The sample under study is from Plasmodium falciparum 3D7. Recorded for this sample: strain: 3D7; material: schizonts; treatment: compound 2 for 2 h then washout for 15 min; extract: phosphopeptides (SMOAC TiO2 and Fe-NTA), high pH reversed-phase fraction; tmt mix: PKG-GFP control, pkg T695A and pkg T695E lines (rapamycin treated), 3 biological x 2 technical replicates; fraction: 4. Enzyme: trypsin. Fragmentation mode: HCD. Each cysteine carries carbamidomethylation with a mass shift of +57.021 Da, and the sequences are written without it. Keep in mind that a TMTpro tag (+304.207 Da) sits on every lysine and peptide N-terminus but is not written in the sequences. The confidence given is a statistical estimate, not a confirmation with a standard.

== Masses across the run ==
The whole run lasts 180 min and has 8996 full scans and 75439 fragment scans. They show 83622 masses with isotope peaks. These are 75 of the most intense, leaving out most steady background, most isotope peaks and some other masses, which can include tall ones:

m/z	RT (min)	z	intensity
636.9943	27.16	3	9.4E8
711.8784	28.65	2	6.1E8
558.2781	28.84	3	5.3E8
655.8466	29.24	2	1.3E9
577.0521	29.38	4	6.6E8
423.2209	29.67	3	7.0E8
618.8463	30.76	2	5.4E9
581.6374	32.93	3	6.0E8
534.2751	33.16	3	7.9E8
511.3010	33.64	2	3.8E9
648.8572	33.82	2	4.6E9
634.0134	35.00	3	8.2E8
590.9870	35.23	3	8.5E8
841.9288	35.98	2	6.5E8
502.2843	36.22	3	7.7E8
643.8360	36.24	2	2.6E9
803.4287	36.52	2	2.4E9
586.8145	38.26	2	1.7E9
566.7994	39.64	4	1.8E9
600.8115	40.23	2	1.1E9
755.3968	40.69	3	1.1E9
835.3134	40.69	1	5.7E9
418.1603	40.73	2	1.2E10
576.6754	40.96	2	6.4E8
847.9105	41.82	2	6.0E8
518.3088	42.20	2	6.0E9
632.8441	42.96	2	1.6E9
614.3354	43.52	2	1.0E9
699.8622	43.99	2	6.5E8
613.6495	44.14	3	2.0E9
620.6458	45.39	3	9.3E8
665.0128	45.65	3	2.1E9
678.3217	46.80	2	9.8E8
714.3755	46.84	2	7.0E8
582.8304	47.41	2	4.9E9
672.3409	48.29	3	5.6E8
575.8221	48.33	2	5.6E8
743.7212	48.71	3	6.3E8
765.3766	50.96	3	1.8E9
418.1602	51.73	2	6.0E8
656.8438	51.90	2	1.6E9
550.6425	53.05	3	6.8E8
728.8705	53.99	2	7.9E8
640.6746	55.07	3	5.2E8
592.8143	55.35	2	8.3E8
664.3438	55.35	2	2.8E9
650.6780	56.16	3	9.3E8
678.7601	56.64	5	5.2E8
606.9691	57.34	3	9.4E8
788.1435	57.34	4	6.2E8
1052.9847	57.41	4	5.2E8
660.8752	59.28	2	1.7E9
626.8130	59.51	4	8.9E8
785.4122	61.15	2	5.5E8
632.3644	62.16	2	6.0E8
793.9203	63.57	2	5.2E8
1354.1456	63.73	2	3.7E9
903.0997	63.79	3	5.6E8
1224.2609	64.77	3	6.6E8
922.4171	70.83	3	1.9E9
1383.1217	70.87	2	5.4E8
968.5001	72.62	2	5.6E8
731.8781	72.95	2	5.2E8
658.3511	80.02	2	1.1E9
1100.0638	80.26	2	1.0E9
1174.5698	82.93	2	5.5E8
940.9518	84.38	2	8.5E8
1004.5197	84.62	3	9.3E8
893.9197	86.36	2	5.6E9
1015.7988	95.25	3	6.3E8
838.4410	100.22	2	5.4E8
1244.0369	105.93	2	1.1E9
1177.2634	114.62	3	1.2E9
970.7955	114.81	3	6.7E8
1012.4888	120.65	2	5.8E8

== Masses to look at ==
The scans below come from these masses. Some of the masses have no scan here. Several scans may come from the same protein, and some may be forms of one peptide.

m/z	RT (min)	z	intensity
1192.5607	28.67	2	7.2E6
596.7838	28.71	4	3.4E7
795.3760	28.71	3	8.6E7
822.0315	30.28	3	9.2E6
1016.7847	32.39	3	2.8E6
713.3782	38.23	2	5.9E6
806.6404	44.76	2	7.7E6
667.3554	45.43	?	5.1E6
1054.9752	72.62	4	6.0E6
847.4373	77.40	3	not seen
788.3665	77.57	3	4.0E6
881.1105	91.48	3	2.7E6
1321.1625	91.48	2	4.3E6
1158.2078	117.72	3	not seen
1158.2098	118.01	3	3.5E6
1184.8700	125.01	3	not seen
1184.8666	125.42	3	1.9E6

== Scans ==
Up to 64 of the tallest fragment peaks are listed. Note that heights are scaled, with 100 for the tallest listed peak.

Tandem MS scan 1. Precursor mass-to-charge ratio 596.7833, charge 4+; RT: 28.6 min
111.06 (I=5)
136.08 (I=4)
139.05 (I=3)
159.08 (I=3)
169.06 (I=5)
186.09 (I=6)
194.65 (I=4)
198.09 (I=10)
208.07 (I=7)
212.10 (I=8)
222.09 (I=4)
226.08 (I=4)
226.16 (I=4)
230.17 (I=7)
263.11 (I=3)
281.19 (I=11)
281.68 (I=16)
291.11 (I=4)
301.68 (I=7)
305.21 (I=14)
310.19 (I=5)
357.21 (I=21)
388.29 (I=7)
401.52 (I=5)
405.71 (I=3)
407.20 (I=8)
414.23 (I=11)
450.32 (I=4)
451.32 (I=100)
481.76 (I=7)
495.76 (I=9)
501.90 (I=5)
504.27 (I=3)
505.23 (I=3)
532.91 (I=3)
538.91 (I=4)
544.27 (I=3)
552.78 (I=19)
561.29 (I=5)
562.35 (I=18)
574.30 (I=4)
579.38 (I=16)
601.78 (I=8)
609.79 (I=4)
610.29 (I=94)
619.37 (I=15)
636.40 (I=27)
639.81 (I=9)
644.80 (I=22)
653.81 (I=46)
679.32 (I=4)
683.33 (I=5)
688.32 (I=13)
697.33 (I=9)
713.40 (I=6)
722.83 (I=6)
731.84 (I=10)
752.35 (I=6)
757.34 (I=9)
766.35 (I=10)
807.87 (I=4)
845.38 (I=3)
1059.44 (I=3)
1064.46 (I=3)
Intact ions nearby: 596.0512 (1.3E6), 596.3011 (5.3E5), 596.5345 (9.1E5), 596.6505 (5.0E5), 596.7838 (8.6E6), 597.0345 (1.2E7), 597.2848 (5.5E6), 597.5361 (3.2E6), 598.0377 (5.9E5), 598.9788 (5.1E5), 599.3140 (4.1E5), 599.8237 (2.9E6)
Matched peaks: 451.32 -> y1 +K, 226.16 -> y1(2+), 579.38 -> y2 +Q, 636.40 -> y3 +G, 713.40 -> b3 +RHD, 357.21 -> b3(2+), 414.23 -> b4(2+) +N, 495.76 -> b5(2+) +Y, 552.78 -> b6(2+) +N, 610.29 -> b7(2+) +D, 407.20 -> b7(3+), 562.35 -> y2-17, 281.68 -> y2-17(2+), 619.37 -> y3-17, 310.19 -> y3-17(2+), 405.71 -> b4-17(2+), 544.27 -> b6-17(2+), 601.78 -> b7-17(2+), 644.80 -> b8-98(2+), 688.32 -> b9-98(2+), 731.84 -> b10-98(2+), 159.08 -> int(TG), 186.09 -> int(GQ), 136.08 -> immonium Y, 305.21 -> whole tag
First choice: RHDNYNDS[+79.9663]SSSTGQK
Est. probability: 35%
Other contenders: RHDNYNDSSS[+79.9663]STGQK (prob. 35%); RHDNYNDSS[+79.9663]SSTGQK (prob. 20%)
The fragments leave the site open.

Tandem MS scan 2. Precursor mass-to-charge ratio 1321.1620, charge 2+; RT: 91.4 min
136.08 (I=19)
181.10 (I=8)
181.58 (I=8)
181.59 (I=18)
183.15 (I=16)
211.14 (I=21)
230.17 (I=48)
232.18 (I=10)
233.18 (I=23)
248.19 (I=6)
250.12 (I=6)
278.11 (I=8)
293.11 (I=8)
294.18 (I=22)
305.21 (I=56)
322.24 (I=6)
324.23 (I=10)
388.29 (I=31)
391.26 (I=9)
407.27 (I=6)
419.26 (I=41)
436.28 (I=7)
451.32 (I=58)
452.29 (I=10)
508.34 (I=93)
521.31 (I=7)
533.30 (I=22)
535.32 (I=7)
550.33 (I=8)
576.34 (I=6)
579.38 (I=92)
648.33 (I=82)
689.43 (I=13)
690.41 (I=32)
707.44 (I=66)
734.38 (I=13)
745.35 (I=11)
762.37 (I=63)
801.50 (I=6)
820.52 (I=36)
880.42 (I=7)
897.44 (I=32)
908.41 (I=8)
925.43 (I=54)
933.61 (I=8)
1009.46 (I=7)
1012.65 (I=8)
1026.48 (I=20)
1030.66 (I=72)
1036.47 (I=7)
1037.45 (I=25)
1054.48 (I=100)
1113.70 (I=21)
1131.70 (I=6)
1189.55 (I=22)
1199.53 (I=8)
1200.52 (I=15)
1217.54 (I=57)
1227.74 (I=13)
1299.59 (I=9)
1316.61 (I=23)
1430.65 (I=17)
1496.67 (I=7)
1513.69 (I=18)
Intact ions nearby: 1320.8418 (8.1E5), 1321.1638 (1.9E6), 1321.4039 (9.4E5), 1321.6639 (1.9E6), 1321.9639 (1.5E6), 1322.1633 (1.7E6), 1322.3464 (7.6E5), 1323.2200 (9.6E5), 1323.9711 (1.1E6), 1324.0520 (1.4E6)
Matched peaks: 451.32 -> y1 +K, 508.34 -> y2 +G, 579.38 -> y3 +A, 707.44 -> y4 +Q, 820.52 -> y5 +I, 933.61 -> y6 +L, 1030.66 -> y7 +P, 419.26 -> b1 +N, 533.30 -> b2 +N, 648.33 -> b3 +D, 762.37 -> b4 +N, 925.43 -> b5 +Y, 1054.48 -> b6 +E, 1217.54 -> b7 +Y, 1316.61 -> b8 +V, 1430.65 -> b9 +N, 689.43 -> y4-18, 690.41 -> y4-17, 1113.70 -> y8-98, 1227.74 -> y9-98, 745.35 -> b4-17, 908.41 -> b5-17, 1036.47 -> b6-18, 1037.45 -> b6-17, 1199.53 -> b7-18, 1200.52 -> b7-17, 1299.59 -> b8-17, 1513.69 -> b10-98, 391.26 -> a1, 734.38 -> a4, 897.44 -> a5, 1026.48 -> a6, 1189.55 -> a7, 183.15 -> int(PL-28), 211.14 -> int(PL), 250.12 -> int(NY-28), 278.11 -> int(NY), 293.11 -> int(YE), 324.23 -> int(PLI), 452.29 -> int(PLIQ), 136.08 -> immonium Y, 305.21 -> whole tag
First choice: NNDNYEYVNT[+79.9663]PLIQAGK
Est. probability: 99%

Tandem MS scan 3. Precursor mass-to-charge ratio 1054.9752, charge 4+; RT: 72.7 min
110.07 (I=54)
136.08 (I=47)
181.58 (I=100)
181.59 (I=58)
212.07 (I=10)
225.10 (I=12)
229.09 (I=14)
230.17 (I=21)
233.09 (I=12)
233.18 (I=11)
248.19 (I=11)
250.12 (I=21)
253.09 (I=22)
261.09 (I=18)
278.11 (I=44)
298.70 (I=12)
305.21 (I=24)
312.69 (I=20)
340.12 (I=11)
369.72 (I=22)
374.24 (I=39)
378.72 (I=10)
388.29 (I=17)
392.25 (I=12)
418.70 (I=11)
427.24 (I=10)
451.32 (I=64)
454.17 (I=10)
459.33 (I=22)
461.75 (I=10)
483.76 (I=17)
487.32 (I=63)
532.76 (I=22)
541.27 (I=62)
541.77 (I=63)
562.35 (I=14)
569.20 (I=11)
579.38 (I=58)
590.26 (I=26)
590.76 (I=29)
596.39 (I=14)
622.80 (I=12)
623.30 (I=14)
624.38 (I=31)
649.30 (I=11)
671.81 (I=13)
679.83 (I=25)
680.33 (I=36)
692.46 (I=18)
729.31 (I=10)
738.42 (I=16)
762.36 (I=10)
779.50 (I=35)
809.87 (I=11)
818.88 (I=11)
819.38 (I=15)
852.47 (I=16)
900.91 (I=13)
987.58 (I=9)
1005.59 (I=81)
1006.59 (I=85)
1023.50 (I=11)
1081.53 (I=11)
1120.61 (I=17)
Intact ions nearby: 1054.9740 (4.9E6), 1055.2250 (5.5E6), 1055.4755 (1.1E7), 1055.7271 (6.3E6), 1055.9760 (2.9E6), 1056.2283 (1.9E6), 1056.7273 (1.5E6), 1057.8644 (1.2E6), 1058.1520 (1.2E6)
Matched peaks: 451.32 -> y1 +K, 579.38 -> y2 +Q, 692.46 -> y3 +I, 779.50 -> y4 +S, 1005.59 -> y6 +PE, 1120.61 -> y7 +D, 418.70 -> b4(2+), 590.26 -> b7(2+) +NND, 562.35 -> y2-17, 987.58 -> y6-18, 487.32 -> b2-98, 624.38 -> b3-98, 312.69 -> b3-98(2+), 738.42 -> b4-98, 819.38 -> b4-17, 369.72 -> b4-98(2+), 852.47 -> b5-98, 483.76 -> b6-98(2+), 1081.53 -> b7-98, 541.27 -> b7-98(2+), 622.80 -> b8-98(2+), 679.83 -> b9-98(2+), 225.10 -> int(SH), 229.09 -> int(NN), 250.12 -> int(YN-28), 253.09 -> int(HD), 278.11 -> int(YN), 340.12 -> int(SHD), 454.17 -> int(DNSH), 110.07 -> immonium H, 136.08 -> immonium Y, 305.21 -> whole tag, 541.77 -> b7-98(2+) iso1, 590.76 -> b7(2+) iso1, 623.30 -> b8-98(2+) iso1, 680.33 -> b9-98(2+) iso1, 1006.59 -> y6 iso1
First choice: S[+79.9663]IHNNNDYNYNYNYNNELDNSHDPESIQK
Est. probability: 99%

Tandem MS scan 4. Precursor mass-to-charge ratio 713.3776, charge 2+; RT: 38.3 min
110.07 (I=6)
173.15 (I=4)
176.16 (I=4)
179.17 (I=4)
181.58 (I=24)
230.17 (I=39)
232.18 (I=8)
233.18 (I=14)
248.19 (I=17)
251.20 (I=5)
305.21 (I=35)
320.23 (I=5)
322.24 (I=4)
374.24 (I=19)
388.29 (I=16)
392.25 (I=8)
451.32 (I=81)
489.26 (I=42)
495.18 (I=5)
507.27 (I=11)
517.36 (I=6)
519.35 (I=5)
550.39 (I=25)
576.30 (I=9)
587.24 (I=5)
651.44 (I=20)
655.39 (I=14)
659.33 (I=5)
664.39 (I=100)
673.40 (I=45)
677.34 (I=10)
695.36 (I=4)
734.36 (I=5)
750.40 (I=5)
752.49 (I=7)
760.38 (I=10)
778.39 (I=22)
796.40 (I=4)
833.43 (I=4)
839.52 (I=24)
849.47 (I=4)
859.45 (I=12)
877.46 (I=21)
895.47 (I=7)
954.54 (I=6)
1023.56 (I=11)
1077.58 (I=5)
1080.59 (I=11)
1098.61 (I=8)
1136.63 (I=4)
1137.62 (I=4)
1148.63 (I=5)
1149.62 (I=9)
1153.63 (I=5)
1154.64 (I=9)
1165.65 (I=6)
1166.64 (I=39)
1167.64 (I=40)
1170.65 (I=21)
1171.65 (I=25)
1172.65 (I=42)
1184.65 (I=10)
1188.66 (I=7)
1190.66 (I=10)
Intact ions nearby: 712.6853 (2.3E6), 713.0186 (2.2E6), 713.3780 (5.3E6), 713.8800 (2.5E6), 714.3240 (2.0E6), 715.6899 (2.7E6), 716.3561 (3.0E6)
Matched peaks: 451.32 -> y1 +K, 651.44 -> y3 +SI, 839.52 -> y5 +TS, 954.54 -> y6 +D, 587.24 -> b2 +S[+79.9663]D, 489.26 -> b2-98, 677.34 -> b4-98, 877.46 -> b6-98, 664.39 -> precursor-98(2+), 305.21 -> whole tag
First choice: S[+79.9663]DTSSIK
Est. probability: 60%
Other contenders: S[+79.9663]DSTSIK (prob. 5%); something else (prob. 35%)
Two adjacent residues could be the other way round.

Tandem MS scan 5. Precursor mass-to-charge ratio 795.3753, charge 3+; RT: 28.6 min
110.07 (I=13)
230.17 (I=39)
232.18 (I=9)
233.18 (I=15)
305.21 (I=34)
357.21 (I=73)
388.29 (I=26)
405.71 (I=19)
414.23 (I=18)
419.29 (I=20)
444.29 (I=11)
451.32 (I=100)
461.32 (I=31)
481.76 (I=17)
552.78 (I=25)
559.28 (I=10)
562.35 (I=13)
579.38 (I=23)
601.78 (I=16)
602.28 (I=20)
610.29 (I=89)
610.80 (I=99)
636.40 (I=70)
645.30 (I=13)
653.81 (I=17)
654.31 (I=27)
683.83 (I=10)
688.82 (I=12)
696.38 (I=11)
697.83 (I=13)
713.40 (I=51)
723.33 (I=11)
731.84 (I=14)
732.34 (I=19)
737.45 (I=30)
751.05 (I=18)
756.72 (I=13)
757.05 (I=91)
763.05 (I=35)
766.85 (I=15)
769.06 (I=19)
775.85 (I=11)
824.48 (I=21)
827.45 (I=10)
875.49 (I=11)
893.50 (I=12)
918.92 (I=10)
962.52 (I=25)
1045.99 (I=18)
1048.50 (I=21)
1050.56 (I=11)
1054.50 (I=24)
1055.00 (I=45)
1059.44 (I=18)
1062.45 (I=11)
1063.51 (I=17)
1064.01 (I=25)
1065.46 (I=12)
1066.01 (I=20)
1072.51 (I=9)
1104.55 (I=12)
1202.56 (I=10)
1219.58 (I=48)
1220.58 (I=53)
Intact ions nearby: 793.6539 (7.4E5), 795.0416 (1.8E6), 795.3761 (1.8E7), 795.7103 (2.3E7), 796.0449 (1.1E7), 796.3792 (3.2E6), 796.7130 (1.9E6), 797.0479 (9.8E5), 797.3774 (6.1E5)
Matched peaks: 451.32 -> y1 +K, 579.38 -> y2 +Q, 636.40 -> y3 +G, 737.45 -> y4 +T, 824.48 -> y5 +S, 461.32 -> b1 +R, 713.40 -> b3 +HD, 357.21 -> b3(2+), 827.45 -> b4 +N, 414.23 -> b4(2+), 1104.55 -> b6 +YN, 552.78 -> b6(2+), 1219.58 -> b7 +D, 610.29 -> b7(2+), 653.81 -> b8(2+) +S, 562.35 -> y2-17, 893.50 -> y6-98, 696.38 -> b3-17, 405.71 -> b4-17(2+), 1202.56 -> b7-17, 601.78 -> b7-17(2+), 731.84 -> b10-98(2+), 110.07 -> immonium H, 305.21 -> whole tag, 602.28 -> b7-17(2+) iso1, 610.80 -> b7(2+) iso1, 654.31 -> b8(2+) iso1, 732.34 -> b10-98(2+) iso1, 1220.58 -> b7 iso1
First choice: RHDNYNDSSS[+79.9663]STGQK
Est. probability: 85%
Other contenders: RHDNYNDSS[+79.9663]SSTGQK (prob. 15%)
The fragments leave the site open.

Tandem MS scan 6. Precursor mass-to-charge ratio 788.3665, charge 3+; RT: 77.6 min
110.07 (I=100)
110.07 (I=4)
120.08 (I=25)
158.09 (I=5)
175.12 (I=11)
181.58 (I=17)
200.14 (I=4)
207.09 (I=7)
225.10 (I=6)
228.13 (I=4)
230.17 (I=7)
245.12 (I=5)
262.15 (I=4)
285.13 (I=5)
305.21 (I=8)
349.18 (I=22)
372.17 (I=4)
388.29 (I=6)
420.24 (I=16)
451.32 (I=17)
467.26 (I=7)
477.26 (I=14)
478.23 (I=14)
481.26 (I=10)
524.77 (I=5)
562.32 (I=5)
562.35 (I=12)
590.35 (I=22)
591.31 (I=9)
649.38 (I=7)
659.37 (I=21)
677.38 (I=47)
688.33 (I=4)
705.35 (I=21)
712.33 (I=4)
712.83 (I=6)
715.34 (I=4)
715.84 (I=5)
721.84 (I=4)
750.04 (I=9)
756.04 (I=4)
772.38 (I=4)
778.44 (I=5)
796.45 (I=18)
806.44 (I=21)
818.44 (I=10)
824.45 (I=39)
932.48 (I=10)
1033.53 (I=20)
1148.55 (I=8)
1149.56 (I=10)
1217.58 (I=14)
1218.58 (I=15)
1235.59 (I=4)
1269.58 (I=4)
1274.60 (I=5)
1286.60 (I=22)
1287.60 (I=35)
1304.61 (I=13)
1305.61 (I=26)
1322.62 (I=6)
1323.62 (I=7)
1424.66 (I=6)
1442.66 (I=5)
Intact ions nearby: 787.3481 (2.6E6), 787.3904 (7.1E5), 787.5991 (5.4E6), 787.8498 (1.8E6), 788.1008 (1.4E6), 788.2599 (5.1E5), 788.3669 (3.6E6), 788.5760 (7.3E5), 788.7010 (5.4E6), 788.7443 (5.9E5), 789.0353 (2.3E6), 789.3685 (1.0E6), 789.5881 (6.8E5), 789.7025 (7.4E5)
Matched peaks: 175.12 -> y1 +R, 262.15 -> y2 +S, 349.18 -> y3 +S, 478.23 -> y4 +E, 591.31 -> y5 +I, 705.35 -> y6 +N, 818.44 -> y7 +I, 932.48 -> y8 +N, 1033.53 -> y9 +T, 1148.55 -> y10 +D, 420.24 -> b1 +D, 477.26 -> b2 +G, 590.35 -> b3 +L, 677.38 -> b4 +S, 824.45 -> b5 +F, 481.26 -> b6(2+) +H, 524.77 -> b7(2+) +S, 158.09 -> y1-17, 245.12 -> y2-17, 688.33 -> y6-17, 1217.58 -> y11-98, 1304.61 -> y12-98, 659.37 -> b4-18, 806.44 -> b5-18, 562.35 -> a3, 649.38 -> a4, 796.45 -> a5, 200.14 -> int(NI-28), 207.09 -> int(HS-18), 225.10 -> int(HS), 228.13 -> int(NI), 285.13 -> int(FH), 372.17 -> int(SFH), 110.07 -> immonium H, 120.08 -> immonium F, 305.21 -> whole tag, 1149.56 -> y10 iso1, 1218.58 -> y11-98 iso1
First choice: DGLSFHSS[+79.9663]DTNINIESSR
Est. probability: 90%
Other contenders: DGLSFHS[+79.9663]SDTNINIESSR (prob. 5%)
The fragments leave the site open.

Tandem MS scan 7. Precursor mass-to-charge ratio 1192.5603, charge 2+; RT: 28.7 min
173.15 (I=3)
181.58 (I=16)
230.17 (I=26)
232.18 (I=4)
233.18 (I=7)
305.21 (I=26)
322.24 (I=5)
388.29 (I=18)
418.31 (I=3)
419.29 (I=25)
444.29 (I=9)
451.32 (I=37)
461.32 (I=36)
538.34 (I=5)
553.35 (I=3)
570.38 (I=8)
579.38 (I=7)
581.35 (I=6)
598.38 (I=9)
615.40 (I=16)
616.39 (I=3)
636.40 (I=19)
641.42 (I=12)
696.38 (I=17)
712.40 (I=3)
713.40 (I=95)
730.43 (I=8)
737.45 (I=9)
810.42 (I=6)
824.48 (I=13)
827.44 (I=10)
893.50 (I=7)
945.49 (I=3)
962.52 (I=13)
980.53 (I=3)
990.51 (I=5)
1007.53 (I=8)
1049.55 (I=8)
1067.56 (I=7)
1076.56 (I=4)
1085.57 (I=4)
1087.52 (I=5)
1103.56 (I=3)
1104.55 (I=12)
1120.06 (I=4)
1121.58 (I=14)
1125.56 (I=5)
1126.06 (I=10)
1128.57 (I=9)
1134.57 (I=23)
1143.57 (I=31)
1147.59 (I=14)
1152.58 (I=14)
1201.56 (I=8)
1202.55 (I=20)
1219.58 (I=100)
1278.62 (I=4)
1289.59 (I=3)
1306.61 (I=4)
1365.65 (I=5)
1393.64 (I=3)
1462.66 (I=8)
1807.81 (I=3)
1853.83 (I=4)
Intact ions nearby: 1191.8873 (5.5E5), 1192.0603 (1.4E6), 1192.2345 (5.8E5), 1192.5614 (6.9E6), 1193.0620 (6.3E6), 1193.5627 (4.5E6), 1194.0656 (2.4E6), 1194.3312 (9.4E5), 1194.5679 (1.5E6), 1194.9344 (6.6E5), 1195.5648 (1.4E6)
The same neutral mass as scan 5, at another charge and at about the same time. Shared peaks include scan 5's b4, b6, b7, y1, y2, y3, y4 and y5.
Matched peaks: 451.32 -> y1 +K, 579.38 -> y2 +Q, 636.40 -> y3 +G, 737.45 -> y4 +T, 824.48 -> y5 +S, 461.32 -> b1 +R, 598.38 -> b2 +H, 713.40 -> b3 +D, 827.44 -> b4 +N, 990.51 -> b5 +Y, 1104.55 -> b6 +N, 1219.58 -> b7 +D, 1306.61 -> b8 +S, 1393.64 -> b9 +S, 893.50 -> y6-98, 980.53 -> y7-98, 1067.56 -> y8-98, 581.35 -> b2-17, 696.38 -> b3-17, 810.42 -> b4-17, 1087.52 -> b6-17, 1201.56 -> b7-18, 1202.55 -> b7-17, 1289.59 -> b8-17, 1462.66 -> b10-98, 570.38 -> a2, 962.52 -> a5, 1076.56 -> a6, 1278.62 -> a8, 1365.65 -> a9, 1143.57 -> precursor-98(2+), 305.21 -> whole tag
First choice: RHDNYNDSSS[+79.9663]STGQK
Est. probability: 95%

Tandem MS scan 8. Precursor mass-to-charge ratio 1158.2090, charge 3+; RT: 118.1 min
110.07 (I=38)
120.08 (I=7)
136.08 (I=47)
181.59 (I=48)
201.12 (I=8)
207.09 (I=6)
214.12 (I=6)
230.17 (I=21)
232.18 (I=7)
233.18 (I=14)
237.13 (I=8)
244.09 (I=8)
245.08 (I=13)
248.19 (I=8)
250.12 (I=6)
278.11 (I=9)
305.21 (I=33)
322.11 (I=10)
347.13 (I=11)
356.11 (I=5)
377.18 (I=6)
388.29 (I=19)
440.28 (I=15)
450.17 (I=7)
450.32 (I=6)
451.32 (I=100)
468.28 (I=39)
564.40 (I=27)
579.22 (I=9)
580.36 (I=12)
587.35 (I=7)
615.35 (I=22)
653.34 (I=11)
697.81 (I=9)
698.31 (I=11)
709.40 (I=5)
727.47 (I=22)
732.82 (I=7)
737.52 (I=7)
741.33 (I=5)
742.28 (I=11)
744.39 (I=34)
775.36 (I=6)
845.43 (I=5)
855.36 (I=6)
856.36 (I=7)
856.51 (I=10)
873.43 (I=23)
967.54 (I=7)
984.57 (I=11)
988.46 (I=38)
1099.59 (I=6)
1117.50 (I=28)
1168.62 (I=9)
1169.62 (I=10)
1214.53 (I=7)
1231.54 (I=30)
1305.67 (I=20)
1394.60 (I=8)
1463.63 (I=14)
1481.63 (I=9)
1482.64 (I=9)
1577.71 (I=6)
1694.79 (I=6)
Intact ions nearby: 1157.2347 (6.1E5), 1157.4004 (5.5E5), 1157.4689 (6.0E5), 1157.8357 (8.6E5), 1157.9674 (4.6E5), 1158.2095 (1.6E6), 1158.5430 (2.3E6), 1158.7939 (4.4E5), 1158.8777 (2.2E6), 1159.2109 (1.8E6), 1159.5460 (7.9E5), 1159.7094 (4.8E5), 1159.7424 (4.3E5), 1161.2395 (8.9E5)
Matched peaks: 451.32 -> y1 +K, 564.40 -> y2 +I, 727.47 -> y3 +Y, 856.51 -> y4 +E, 984.57 -> y5 +Q, 1099.59 -> y6 +D, 468.28 -> b1 +Y, 615.35 -> b2 +F, 744.39 -> b3 +E, 873.43 -> b4 +E, 988.46 -> b5 +D, 1117.50 -> b6 +E, 1231.54 -> b7 +N, 1394.60 -> b8 +Y, 1481.63 -> b9 +S, 967.54 -> y5-17, 1168.62 -> y7-98, 1305.67 -> y8-98, 653.34 -> y8-98(2+), 1214.53 -> b7-17, 1463.63 -> b9-18, 1577.71 -> b10-17, 440.28 -> a1, 587.35 -> a2, 845.43 -> a4, 201.12 -> int(SL), 214.12 -> int(VN), 237.13 -> int(VH), 244.09 -> int(EN), 245.08 -> int(ED), 250.12 -> int(NY-28), 278.11 -> int(NY), 377.18 -> int(VNY), 110.07 -> immonium H, 120.08 -> immonium F, 136.08 -> immonium Y, 305.21 -> whole tag, 1169.62 -> y7-98 iso1, 1482.64 -> b9 iso1
First choice: YFEEDENYSLVNYVHS[+79.9663]DQEYIK
Est. probability: 99%

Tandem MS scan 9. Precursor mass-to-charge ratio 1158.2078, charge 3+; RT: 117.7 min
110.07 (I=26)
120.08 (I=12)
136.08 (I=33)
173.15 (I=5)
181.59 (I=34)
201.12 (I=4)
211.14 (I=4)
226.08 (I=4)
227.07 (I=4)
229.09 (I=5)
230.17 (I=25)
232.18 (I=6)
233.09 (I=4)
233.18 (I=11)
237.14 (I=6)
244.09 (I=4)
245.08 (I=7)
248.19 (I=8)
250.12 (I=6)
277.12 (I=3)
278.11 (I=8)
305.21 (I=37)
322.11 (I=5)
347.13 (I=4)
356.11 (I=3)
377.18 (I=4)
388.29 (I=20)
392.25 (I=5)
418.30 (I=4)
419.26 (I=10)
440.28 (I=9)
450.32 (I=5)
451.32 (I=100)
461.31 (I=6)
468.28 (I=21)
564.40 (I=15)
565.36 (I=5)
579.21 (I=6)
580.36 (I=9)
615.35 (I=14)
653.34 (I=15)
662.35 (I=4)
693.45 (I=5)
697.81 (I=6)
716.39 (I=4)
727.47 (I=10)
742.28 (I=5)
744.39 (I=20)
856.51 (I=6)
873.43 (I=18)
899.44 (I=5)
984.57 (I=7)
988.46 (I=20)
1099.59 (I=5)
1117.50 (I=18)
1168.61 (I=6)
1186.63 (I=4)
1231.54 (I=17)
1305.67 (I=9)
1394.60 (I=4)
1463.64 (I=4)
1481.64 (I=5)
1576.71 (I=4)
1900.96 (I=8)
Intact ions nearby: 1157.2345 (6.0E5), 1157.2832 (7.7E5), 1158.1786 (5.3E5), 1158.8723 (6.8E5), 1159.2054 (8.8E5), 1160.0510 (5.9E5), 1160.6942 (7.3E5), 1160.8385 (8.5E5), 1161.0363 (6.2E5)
Same precursor as scan 8 and at about the same time. The peaks in common include scan 8's b8, b9, y1, y2, y3, y4, y5 and y6.
Matched peaks: 451.32 -> y1 +K, 564.40 -> y2 +I, 727.47 -> y3 +Y, 856.51 -> y4 +E, 984.57 -> y5 +Q, 1099.59 -> y6 +D, 468.28 -> b1 +Y, 615.35 -> b2 +F, 744.39 -> b3 +E, 873.43 -> b4 +E, 988.46 -> b5 +D, 1117.50 -> b6 +E, 1231.54 -> b7 +N, 1394.60 -> b8 +Y, 1481.64 -> b9 +S, 1168.61 -> y7-98, 1305.67 -> y8-98, 653.34 -> y8-98(2+), 1463.64 -> b9-18, 1576.71 -> b10-18, 440.28 -> a1, 716.39 -> a3, 201.12 -> int(SL), 226.08 -> int(EN-18), 227.07 -> int(ED-18), 237.14 -> int(VH), 244.09 -> int(EN), 245.08 -> int(ED), 250.12 -> int(NY-28), 277.12 -> int(FE), 278.11 -> int(NY), 377.18 -> int(VNY), 110.07 -> immonium H, 120.08 -> immonium F, 136.08 -> immonium Y, 305.21 -> whole tag
First choice: YFEEDENYSLVNYVHS[+79.9663]DQEYIK
Est. probability: 80%
Other contenders: YFEEDENYSLVNY[+79.9663]VHSDQEYIK (prob. 15%)
The fragments leave the site open.

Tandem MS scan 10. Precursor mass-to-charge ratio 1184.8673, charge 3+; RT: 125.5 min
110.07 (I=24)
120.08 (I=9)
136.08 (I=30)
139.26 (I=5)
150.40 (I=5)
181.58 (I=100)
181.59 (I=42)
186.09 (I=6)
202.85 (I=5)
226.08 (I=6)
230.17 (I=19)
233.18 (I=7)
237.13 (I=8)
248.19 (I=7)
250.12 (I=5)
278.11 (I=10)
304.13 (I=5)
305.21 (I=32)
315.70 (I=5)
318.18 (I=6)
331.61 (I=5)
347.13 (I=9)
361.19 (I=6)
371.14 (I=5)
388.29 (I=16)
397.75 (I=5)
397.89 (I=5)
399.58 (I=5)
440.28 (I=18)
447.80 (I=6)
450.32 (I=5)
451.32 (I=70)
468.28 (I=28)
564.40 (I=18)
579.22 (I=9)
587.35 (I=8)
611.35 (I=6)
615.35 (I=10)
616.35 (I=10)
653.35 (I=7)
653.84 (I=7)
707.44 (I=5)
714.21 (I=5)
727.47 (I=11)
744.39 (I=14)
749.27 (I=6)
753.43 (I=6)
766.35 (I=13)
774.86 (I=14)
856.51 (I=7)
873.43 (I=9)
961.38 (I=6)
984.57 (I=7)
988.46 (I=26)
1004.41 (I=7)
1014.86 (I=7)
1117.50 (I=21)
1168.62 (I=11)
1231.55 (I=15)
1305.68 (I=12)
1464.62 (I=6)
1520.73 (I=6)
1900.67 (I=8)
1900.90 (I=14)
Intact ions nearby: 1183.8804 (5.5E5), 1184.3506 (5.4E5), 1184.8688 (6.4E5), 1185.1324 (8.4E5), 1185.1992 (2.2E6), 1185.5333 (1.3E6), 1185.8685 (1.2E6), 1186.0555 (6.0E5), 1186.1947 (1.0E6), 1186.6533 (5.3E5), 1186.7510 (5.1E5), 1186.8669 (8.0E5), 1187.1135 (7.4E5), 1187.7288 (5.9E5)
Compared with scan 8, this peptide measures about 79.97 Da heavier. Shared peaks include scan 8's b5, b6, b7, y1, y2, y3, y4 and y5.
Matched peaks: 451.32 -> y1 +K, 564.40 -> y2 +I, 727.47 -> y3 +Y, 856.51 -> y4 +E, 984.57 -> y5 +Q, 468.28 -> b1 +Y, 615.35 -> b2 +F, 744.39 -> b3 +E, 873.43 -> b4 +E, 988.46 -> b5 +D, 1117.50 -> b6 +E, 1231.55 -> b7 +N, 1168.62 -> y7-98, 1305.68 -> y8-98, 653.35 -> y8-98(2+), 440.28 -> a1, 587.35 -> a2, 237.13 -> int(VH), 250.12 -> int(NY-28), 278.11 -> int(NY), 110.07 -> immonium H, 120.08 -> immonium F, 136.08 -> immonium Y, 305.21 -> whole tag, 653.84 -> y8-98(2+) iso1
First choice: YFEEDENYS[+79.9663]LVNYVHS[+79.9663]DQEYIK
Est. probability: 50%
Other contenders: YFEEDENYSLVNY[+79.9663]VHS[+79.9663]DQEYIK (prob. 30%); YFEEDENY[+79.9663]SLVNYVHS[+79.9663]DQEYIK (prob. 20%)
The fragments leave the site open.

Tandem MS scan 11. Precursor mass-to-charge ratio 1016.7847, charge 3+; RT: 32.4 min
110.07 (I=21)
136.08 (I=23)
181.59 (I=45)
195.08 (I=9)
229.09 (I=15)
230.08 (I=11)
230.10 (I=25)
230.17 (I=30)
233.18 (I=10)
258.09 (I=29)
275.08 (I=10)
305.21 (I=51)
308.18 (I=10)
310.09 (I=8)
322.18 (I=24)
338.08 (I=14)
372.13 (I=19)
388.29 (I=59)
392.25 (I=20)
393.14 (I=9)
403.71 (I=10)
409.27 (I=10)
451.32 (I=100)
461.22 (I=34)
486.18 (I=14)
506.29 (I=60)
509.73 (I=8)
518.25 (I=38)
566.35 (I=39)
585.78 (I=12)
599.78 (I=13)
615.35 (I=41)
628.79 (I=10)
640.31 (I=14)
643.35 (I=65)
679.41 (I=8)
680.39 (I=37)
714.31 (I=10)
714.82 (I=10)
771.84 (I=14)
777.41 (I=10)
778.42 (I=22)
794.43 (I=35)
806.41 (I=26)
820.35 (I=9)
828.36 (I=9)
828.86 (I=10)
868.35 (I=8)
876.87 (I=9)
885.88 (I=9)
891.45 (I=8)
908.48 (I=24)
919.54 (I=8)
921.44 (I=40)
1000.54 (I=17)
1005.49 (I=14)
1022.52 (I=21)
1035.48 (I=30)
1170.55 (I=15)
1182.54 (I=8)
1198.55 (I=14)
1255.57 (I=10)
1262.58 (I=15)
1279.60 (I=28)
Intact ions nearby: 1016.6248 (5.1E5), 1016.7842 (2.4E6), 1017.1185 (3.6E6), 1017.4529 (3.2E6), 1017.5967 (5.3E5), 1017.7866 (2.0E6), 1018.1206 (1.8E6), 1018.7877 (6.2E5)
Matched peaks: 451.32 -> y1 +K, 566.35 -> y2 +D, 680.39 -> y3 +N, 794.43 -> y4 +N, 908.48 -> y5 +N, 1022.52 -> y6 +N, 1182.54 -> y7 +C, 1279.60 -> y8 +P, 640.31 -> y8(2+), 392.25 -> b1 +S, 506.29 -> b2 +N, 643.35 -> b3 +H, 322.18 -> b3(2+), 806.41 -> b4 +Y, 403.71 -> b4(2+), 921.44 -> b5 +D, 461.22 -> b5(2+), 1035.48 -> b6 +N, 518.25 -> b6(2+), 1198.55 -> b7 +Y, 599.78 -> b7(2+), 1255.57 -> b8 +G, 714.31 -> b10(2+) +GD, 828.36 -> b12(2+) +NN, 777.41 -> y4-17, 891.45 -> y5-17, 1005.49 -> y6-17, 1262.58 -> y8-17, 509.73 -> b6-17(2+), 876.87 -> b13-17(2+), 615.35 -> a3, 778.42 -> a4, 1170.55 -> a7, 229.09 -> int(NN), 230.08 -> int(DN), 230.10 -> int(PC-28), 258.09 -> int(PC), 275.08 -> int(CN), 372.13 -> int(NPC), 393.14 -> int(YDN), 486.18 -> int(NNPC), 110.07 -> immonium H, 136.08 -> immonium Y, 305.21 -> whole tag, 714.82 -> b10(2+) iso1, 828.86 -> b12(2+) iso1
First choice: SNHYDNYGGDNNNPCNNNNDK
Est. probability: 99%

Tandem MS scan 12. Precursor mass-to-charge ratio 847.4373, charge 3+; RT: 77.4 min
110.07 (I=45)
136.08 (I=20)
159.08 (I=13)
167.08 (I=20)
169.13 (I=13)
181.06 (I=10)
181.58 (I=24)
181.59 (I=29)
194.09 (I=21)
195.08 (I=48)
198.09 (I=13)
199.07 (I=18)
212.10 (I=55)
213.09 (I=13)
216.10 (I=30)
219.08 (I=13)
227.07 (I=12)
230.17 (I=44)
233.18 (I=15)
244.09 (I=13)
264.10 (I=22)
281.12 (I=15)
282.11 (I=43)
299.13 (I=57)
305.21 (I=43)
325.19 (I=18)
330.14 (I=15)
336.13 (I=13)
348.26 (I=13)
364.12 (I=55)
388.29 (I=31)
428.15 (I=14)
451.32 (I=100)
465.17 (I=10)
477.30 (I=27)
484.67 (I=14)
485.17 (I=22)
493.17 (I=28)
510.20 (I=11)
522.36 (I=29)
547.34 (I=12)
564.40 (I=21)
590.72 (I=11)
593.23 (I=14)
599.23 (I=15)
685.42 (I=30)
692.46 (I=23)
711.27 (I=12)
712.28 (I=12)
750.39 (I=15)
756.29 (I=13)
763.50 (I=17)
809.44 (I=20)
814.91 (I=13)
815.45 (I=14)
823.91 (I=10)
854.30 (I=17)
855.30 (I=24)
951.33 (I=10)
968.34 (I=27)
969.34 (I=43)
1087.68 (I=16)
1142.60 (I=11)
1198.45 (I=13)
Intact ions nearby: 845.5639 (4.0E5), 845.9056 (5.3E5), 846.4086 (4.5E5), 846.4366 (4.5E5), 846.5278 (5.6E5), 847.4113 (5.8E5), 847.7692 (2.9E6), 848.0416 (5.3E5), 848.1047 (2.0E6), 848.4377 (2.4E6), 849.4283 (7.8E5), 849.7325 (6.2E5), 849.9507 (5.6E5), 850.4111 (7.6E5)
Matched peaks: none made
First choice: no confident match

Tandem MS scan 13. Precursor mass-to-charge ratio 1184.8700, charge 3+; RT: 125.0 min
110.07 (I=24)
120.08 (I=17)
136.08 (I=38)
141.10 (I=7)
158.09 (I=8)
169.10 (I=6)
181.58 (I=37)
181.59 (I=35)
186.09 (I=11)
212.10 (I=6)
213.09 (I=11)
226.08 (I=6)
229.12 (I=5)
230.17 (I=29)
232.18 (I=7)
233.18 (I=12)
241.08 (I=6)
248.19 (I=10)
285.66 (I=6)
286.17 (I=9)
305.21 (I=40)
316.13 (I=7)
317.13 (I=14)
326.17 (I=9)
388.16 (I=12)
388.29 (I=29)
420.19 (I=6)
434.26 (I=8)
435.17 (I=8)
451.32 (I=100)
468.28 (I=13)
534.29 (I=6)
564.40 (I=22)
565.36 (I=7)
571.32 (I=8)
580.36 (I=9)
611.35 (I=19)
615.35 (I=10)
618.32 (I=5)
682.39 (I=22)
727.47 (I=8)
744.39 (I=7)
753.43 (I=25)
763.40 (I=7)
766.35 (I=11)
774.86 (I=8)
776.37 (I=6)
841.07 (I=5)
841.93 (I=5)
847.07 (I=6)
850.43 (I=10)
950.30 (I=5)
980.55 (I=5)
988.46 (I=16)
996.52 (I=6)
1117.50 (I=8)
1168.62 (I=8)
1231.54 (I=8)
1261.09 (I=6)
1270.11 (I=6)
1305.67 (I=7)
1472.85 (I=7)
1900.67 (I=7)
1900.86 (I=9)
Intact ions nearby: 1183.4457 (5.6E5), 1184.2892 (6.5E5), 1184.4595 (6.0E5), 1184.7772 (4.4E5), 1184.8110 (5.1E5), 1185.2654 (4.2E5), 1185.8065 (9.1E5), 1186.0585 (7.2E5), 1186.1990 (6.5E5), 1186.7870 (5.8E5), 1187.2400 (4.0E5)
Matched peaks: 451.32 -> y1 +K, 564.40 -> y2 +I, 727.47 -> y3 +Y, 468.28 -> b1 +Y, 615.35 -> b2 +F, 744.39 -> b3 +E, 988.46 -> b5 +ED, 1117.50 -> b6 +E, 1231.54 -> b7 +N, 1168.62 -> y7-98, 1305.67 -> y8-98, 110.07 -> immonium H, 120.08 -> immonium F, 136.08 -> immonium Y, 305.21 -> whole tag
First choice: YFEEDENYS[+79.9663]LVNYVHS[+79.9663]DQEYIK
Est. probability: 45%
Other contenders: YFEEDENYSLVNY[+79.9663]VHS[+79.9663]DQEYIK (prob. 25%); YFEEDENY[+79.9663]SLVNYVHS[+79.9663]DQEYIK (prob. 25%)
The fragments leave the site open.

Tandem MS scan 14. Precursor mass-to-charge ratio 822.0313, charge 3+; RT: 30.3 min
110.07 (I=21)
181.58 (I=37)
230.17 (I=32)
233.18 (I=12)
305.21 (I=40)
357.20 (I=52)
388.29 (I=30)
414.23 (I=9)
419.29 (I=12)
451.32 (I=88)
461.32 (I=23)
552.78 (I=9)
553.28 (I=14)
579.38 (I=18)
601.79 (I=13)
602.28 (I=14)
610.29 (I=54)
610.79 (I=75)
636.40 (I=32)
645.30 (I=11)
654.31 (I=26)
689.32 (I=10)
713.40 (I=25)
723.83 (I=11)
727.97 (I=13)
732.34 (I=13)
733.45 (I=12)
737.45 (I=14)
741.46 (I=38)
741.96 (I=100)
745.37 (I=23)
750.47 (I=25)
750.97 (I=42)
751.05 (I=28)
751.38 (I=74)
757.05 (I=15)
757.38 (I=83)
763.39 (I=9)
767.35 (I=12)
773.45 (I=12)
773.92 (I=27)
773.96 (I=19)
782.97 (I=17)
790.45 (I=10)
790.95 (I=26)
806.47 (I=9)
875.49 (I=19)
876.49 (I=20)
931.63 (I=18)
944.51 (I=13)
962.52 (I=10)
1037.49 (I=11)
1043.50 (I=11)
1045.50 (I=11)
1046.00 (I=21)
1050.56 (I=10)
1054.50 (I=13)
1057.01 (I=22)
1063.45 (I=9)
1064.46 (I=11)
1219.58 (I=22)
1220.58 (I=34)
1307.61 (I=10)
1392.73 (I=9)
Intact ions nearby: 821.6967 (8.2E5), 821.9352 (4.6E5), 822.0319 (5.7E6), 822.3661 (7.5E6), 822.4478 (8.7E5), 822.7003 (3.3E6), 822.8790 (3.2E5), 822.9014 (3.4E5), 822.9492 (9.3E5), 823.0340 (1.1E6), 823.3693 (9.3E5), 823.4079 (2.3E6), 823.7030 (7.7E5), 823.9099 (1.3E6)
Matched peaks: 451.32 -> y1 +K, 579.38 -> y2 +Q, 636.40 -> y3 +G, 737.45 -> y4 +T, 461.32 -> b1 +R, 713.40 -> b3 +HD, 357.20 -> b3(2+), 414.23 -> b4(2+) +N, 552.78 -> b6(2+) +YN, 1219.58 -> b7 +D, 610.29 -> b7(2+), 806.47 -> y5-98, 601.79 -> b7-17(2+), 110.07 -> immonium H, 305.21 -> whole tag, 602.28 -> b7-17(2+) iso1, 610.79 -> b7(2+) iso1
First choice: RHDNYNDSSS[+79.9663]S[+79.9663]TGQK
Est. probability: 40%
Other contenders: RHDNYNDSS[+79.9663]SS[+79.9663]TGQK (prob. 20%); RHDNYNDS[+79.9663]SSS[+79.9663]TGQK (prob. 15%); RHDNYNDSS[+79.9663]S[+79.9663]STGQK (prob. 10%); something else (prob. 15%)
The fragments leave the site open.

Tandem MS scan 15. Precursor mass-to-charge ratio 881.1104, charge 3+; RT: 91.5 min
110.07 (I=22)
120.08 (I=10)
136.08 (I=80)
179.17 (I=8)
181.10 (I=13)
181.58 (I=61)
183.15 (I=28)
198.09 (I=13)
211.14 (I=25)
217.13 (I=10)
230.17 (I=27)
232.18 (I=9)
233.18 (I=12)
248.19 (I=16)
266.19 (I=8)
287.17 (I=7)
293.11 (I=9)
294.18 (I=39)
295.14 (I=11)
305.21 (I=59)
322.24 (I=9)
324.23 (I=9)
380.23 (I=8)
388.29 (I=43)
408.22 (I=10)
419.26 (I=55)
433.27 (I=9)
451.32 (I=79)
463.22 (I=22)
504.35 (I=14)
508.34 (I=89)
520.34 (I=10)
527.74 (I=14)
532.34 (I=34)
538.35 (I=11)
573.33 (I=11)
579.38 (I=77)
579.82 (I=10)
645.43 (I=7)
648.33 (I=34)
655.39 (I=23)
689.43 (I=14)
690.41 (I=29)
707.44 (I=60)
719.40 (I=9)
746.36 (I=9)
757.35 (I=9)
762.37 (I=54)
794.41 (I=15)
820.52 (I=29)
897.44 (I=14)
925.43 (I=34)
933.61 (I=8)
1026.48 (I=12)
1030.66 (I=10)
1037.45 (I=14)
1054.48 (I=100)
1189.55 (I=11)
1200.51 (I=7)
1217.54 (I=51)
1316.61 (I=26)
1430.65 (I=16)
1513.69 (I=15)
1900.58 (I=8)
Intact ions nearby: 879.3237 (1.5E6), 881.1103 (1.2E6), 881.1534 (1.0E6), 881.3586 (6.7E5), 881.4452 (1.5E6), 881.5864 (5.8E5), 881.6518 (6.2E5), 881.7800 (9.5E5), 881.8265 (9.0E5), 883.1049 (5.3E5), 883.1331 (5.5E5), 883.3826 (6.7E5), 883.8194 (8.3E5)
Same neutral mass as scan 2, in a different charge state and at about the same time. Shared peaks include that scan's b9, y1, y2, y3, y4, y5, y6 and y7.
Matched peaks: 451.32 -> y1 +K, 508.34 -> y2 +G, 579.38 -> y3 +A, 707.44 -> y4 +Q, 820.52 -> y5 +I, 933.61 -> y6 +L, 1030.66 -> y7 +P, 419.26 -> b1 +N, 648.33 -> b3 +ND, 762.37 -> b4 +N, 925.43 -> b5 +Y, 1054.48 -> b6 +E, 1217.54 -> b7 +Y, 1316.61 -> b8 +V, 1430.65 -> b9 +N, 689.43 -> y4-18, 690.41 -> y4-17, 1037.45 -> b6-17, 1200.51 -> b7-17, 1513.69 -> b10-98, 897.44 -> a5, 1026.48 -> a6, 1189.55 -> a7, 183.15 -> int(PL-28), 211.14 -> int(PL), 293.11 -> int(YE), 324.23 -> int(PLI), 136.08 -> immonium Y, 305.21 -> whole tag
First choice: NNDNYEYVNT[+79.9663]PLIQAGK
Est. probability: 99%

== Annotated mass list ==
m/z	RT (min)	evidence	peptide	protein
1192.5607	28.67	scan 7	RHDNYNDSSS[+79.9663]STGQK	Sphingomyelin phosphodiesterase (Q8I537)
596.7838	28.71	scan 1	RHDNYNDS[+79.9663]SSSTGQK (site uncertain)	Sphingomyelin phosphodiesterase (Q8I537)
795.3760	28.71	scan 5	RHDNYNDSSS[+79.9663]STGQK (site uncertain)	Sphingomyelin phosphodiesterase (Q8I537)
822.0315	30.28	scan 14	RHDNYNDSSS[+79.9663]S[+79.9663]TGQK (site uncertain)	Sphingomyelin phosphodiesterase (Q8I537)
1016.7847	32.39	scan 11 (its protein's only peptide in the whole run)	SNHYDNYGGDNNNPCNNNNDK	1-deoxy-D-xylulose-5-phosphate synthase (Q8IDW0) (rests on one peptide)
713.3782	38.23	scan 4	S[+79.9663]DTSSIK (uncertain)	ES2 protein, putative (Q8IIQ3), if the peptide is right
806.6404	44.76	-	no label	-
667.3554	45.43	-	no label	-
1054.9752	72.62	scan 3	S[+79.9663]IHNNNDYNYNYNYNNELDNSHDPESIQK	ES2 protein, putative (Q8IIQ3)
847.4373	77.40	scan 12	no label	-
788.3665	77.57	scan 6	DGLSFHSS[+79.9663]DTNINIESSR (site uncertain)	Sphingomyelin phosphodiesterase (Q8I537)
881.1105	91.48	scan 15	NNDNYEYVNT[+79.9663]PLIQAGK	ES2 protein, putative (Q8IIQ3)
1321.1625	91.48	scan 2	NNDNYEYVNT[+79.9663]PLIQAGK	ES2 protein, putative (Q8IIQ3)
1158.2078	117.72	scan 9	YFEEDENYSLVNYVHS[+79.9663]DQEYIK (site uncertain)	ES2 protein, putative (Q8IIQ3)
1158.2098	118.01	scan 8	YFEEDENYSLVNYVHS[+79.9663]DQEYIK	ES2 protein, putative (Q8IIQ3)
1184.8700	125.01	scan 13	YFEEDENYS[+79.9663]LVNYVHS[+79.9663]DQEYIK (site uncertain)	ES2 protein, putative (Q8IIQ3)
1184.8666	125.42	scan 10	YFEEDENYS[+79.9663]LVNYVHS[+79.9663]DQEYIK (site uncertain)	ES2 protein, putative (Q8IIQ3)

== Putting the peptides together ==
- Scans 1, 5, 6, 7 and 14: 2 peptides of Sphingomyelin phosphodiesterase (PF3D7_1238600, Q8I537). These scans cover residues 91-123 of its 393 residues.
- Scans 2, 3, 8, 9, 10, 13 and 15: 3 peptides of ES2 protein, putative (PF3D7_1110900, Q8IIQ3). These scans cover residues 227-248, 420-436 and 466-494 of its 579 residues. Scan 4 may belong here too.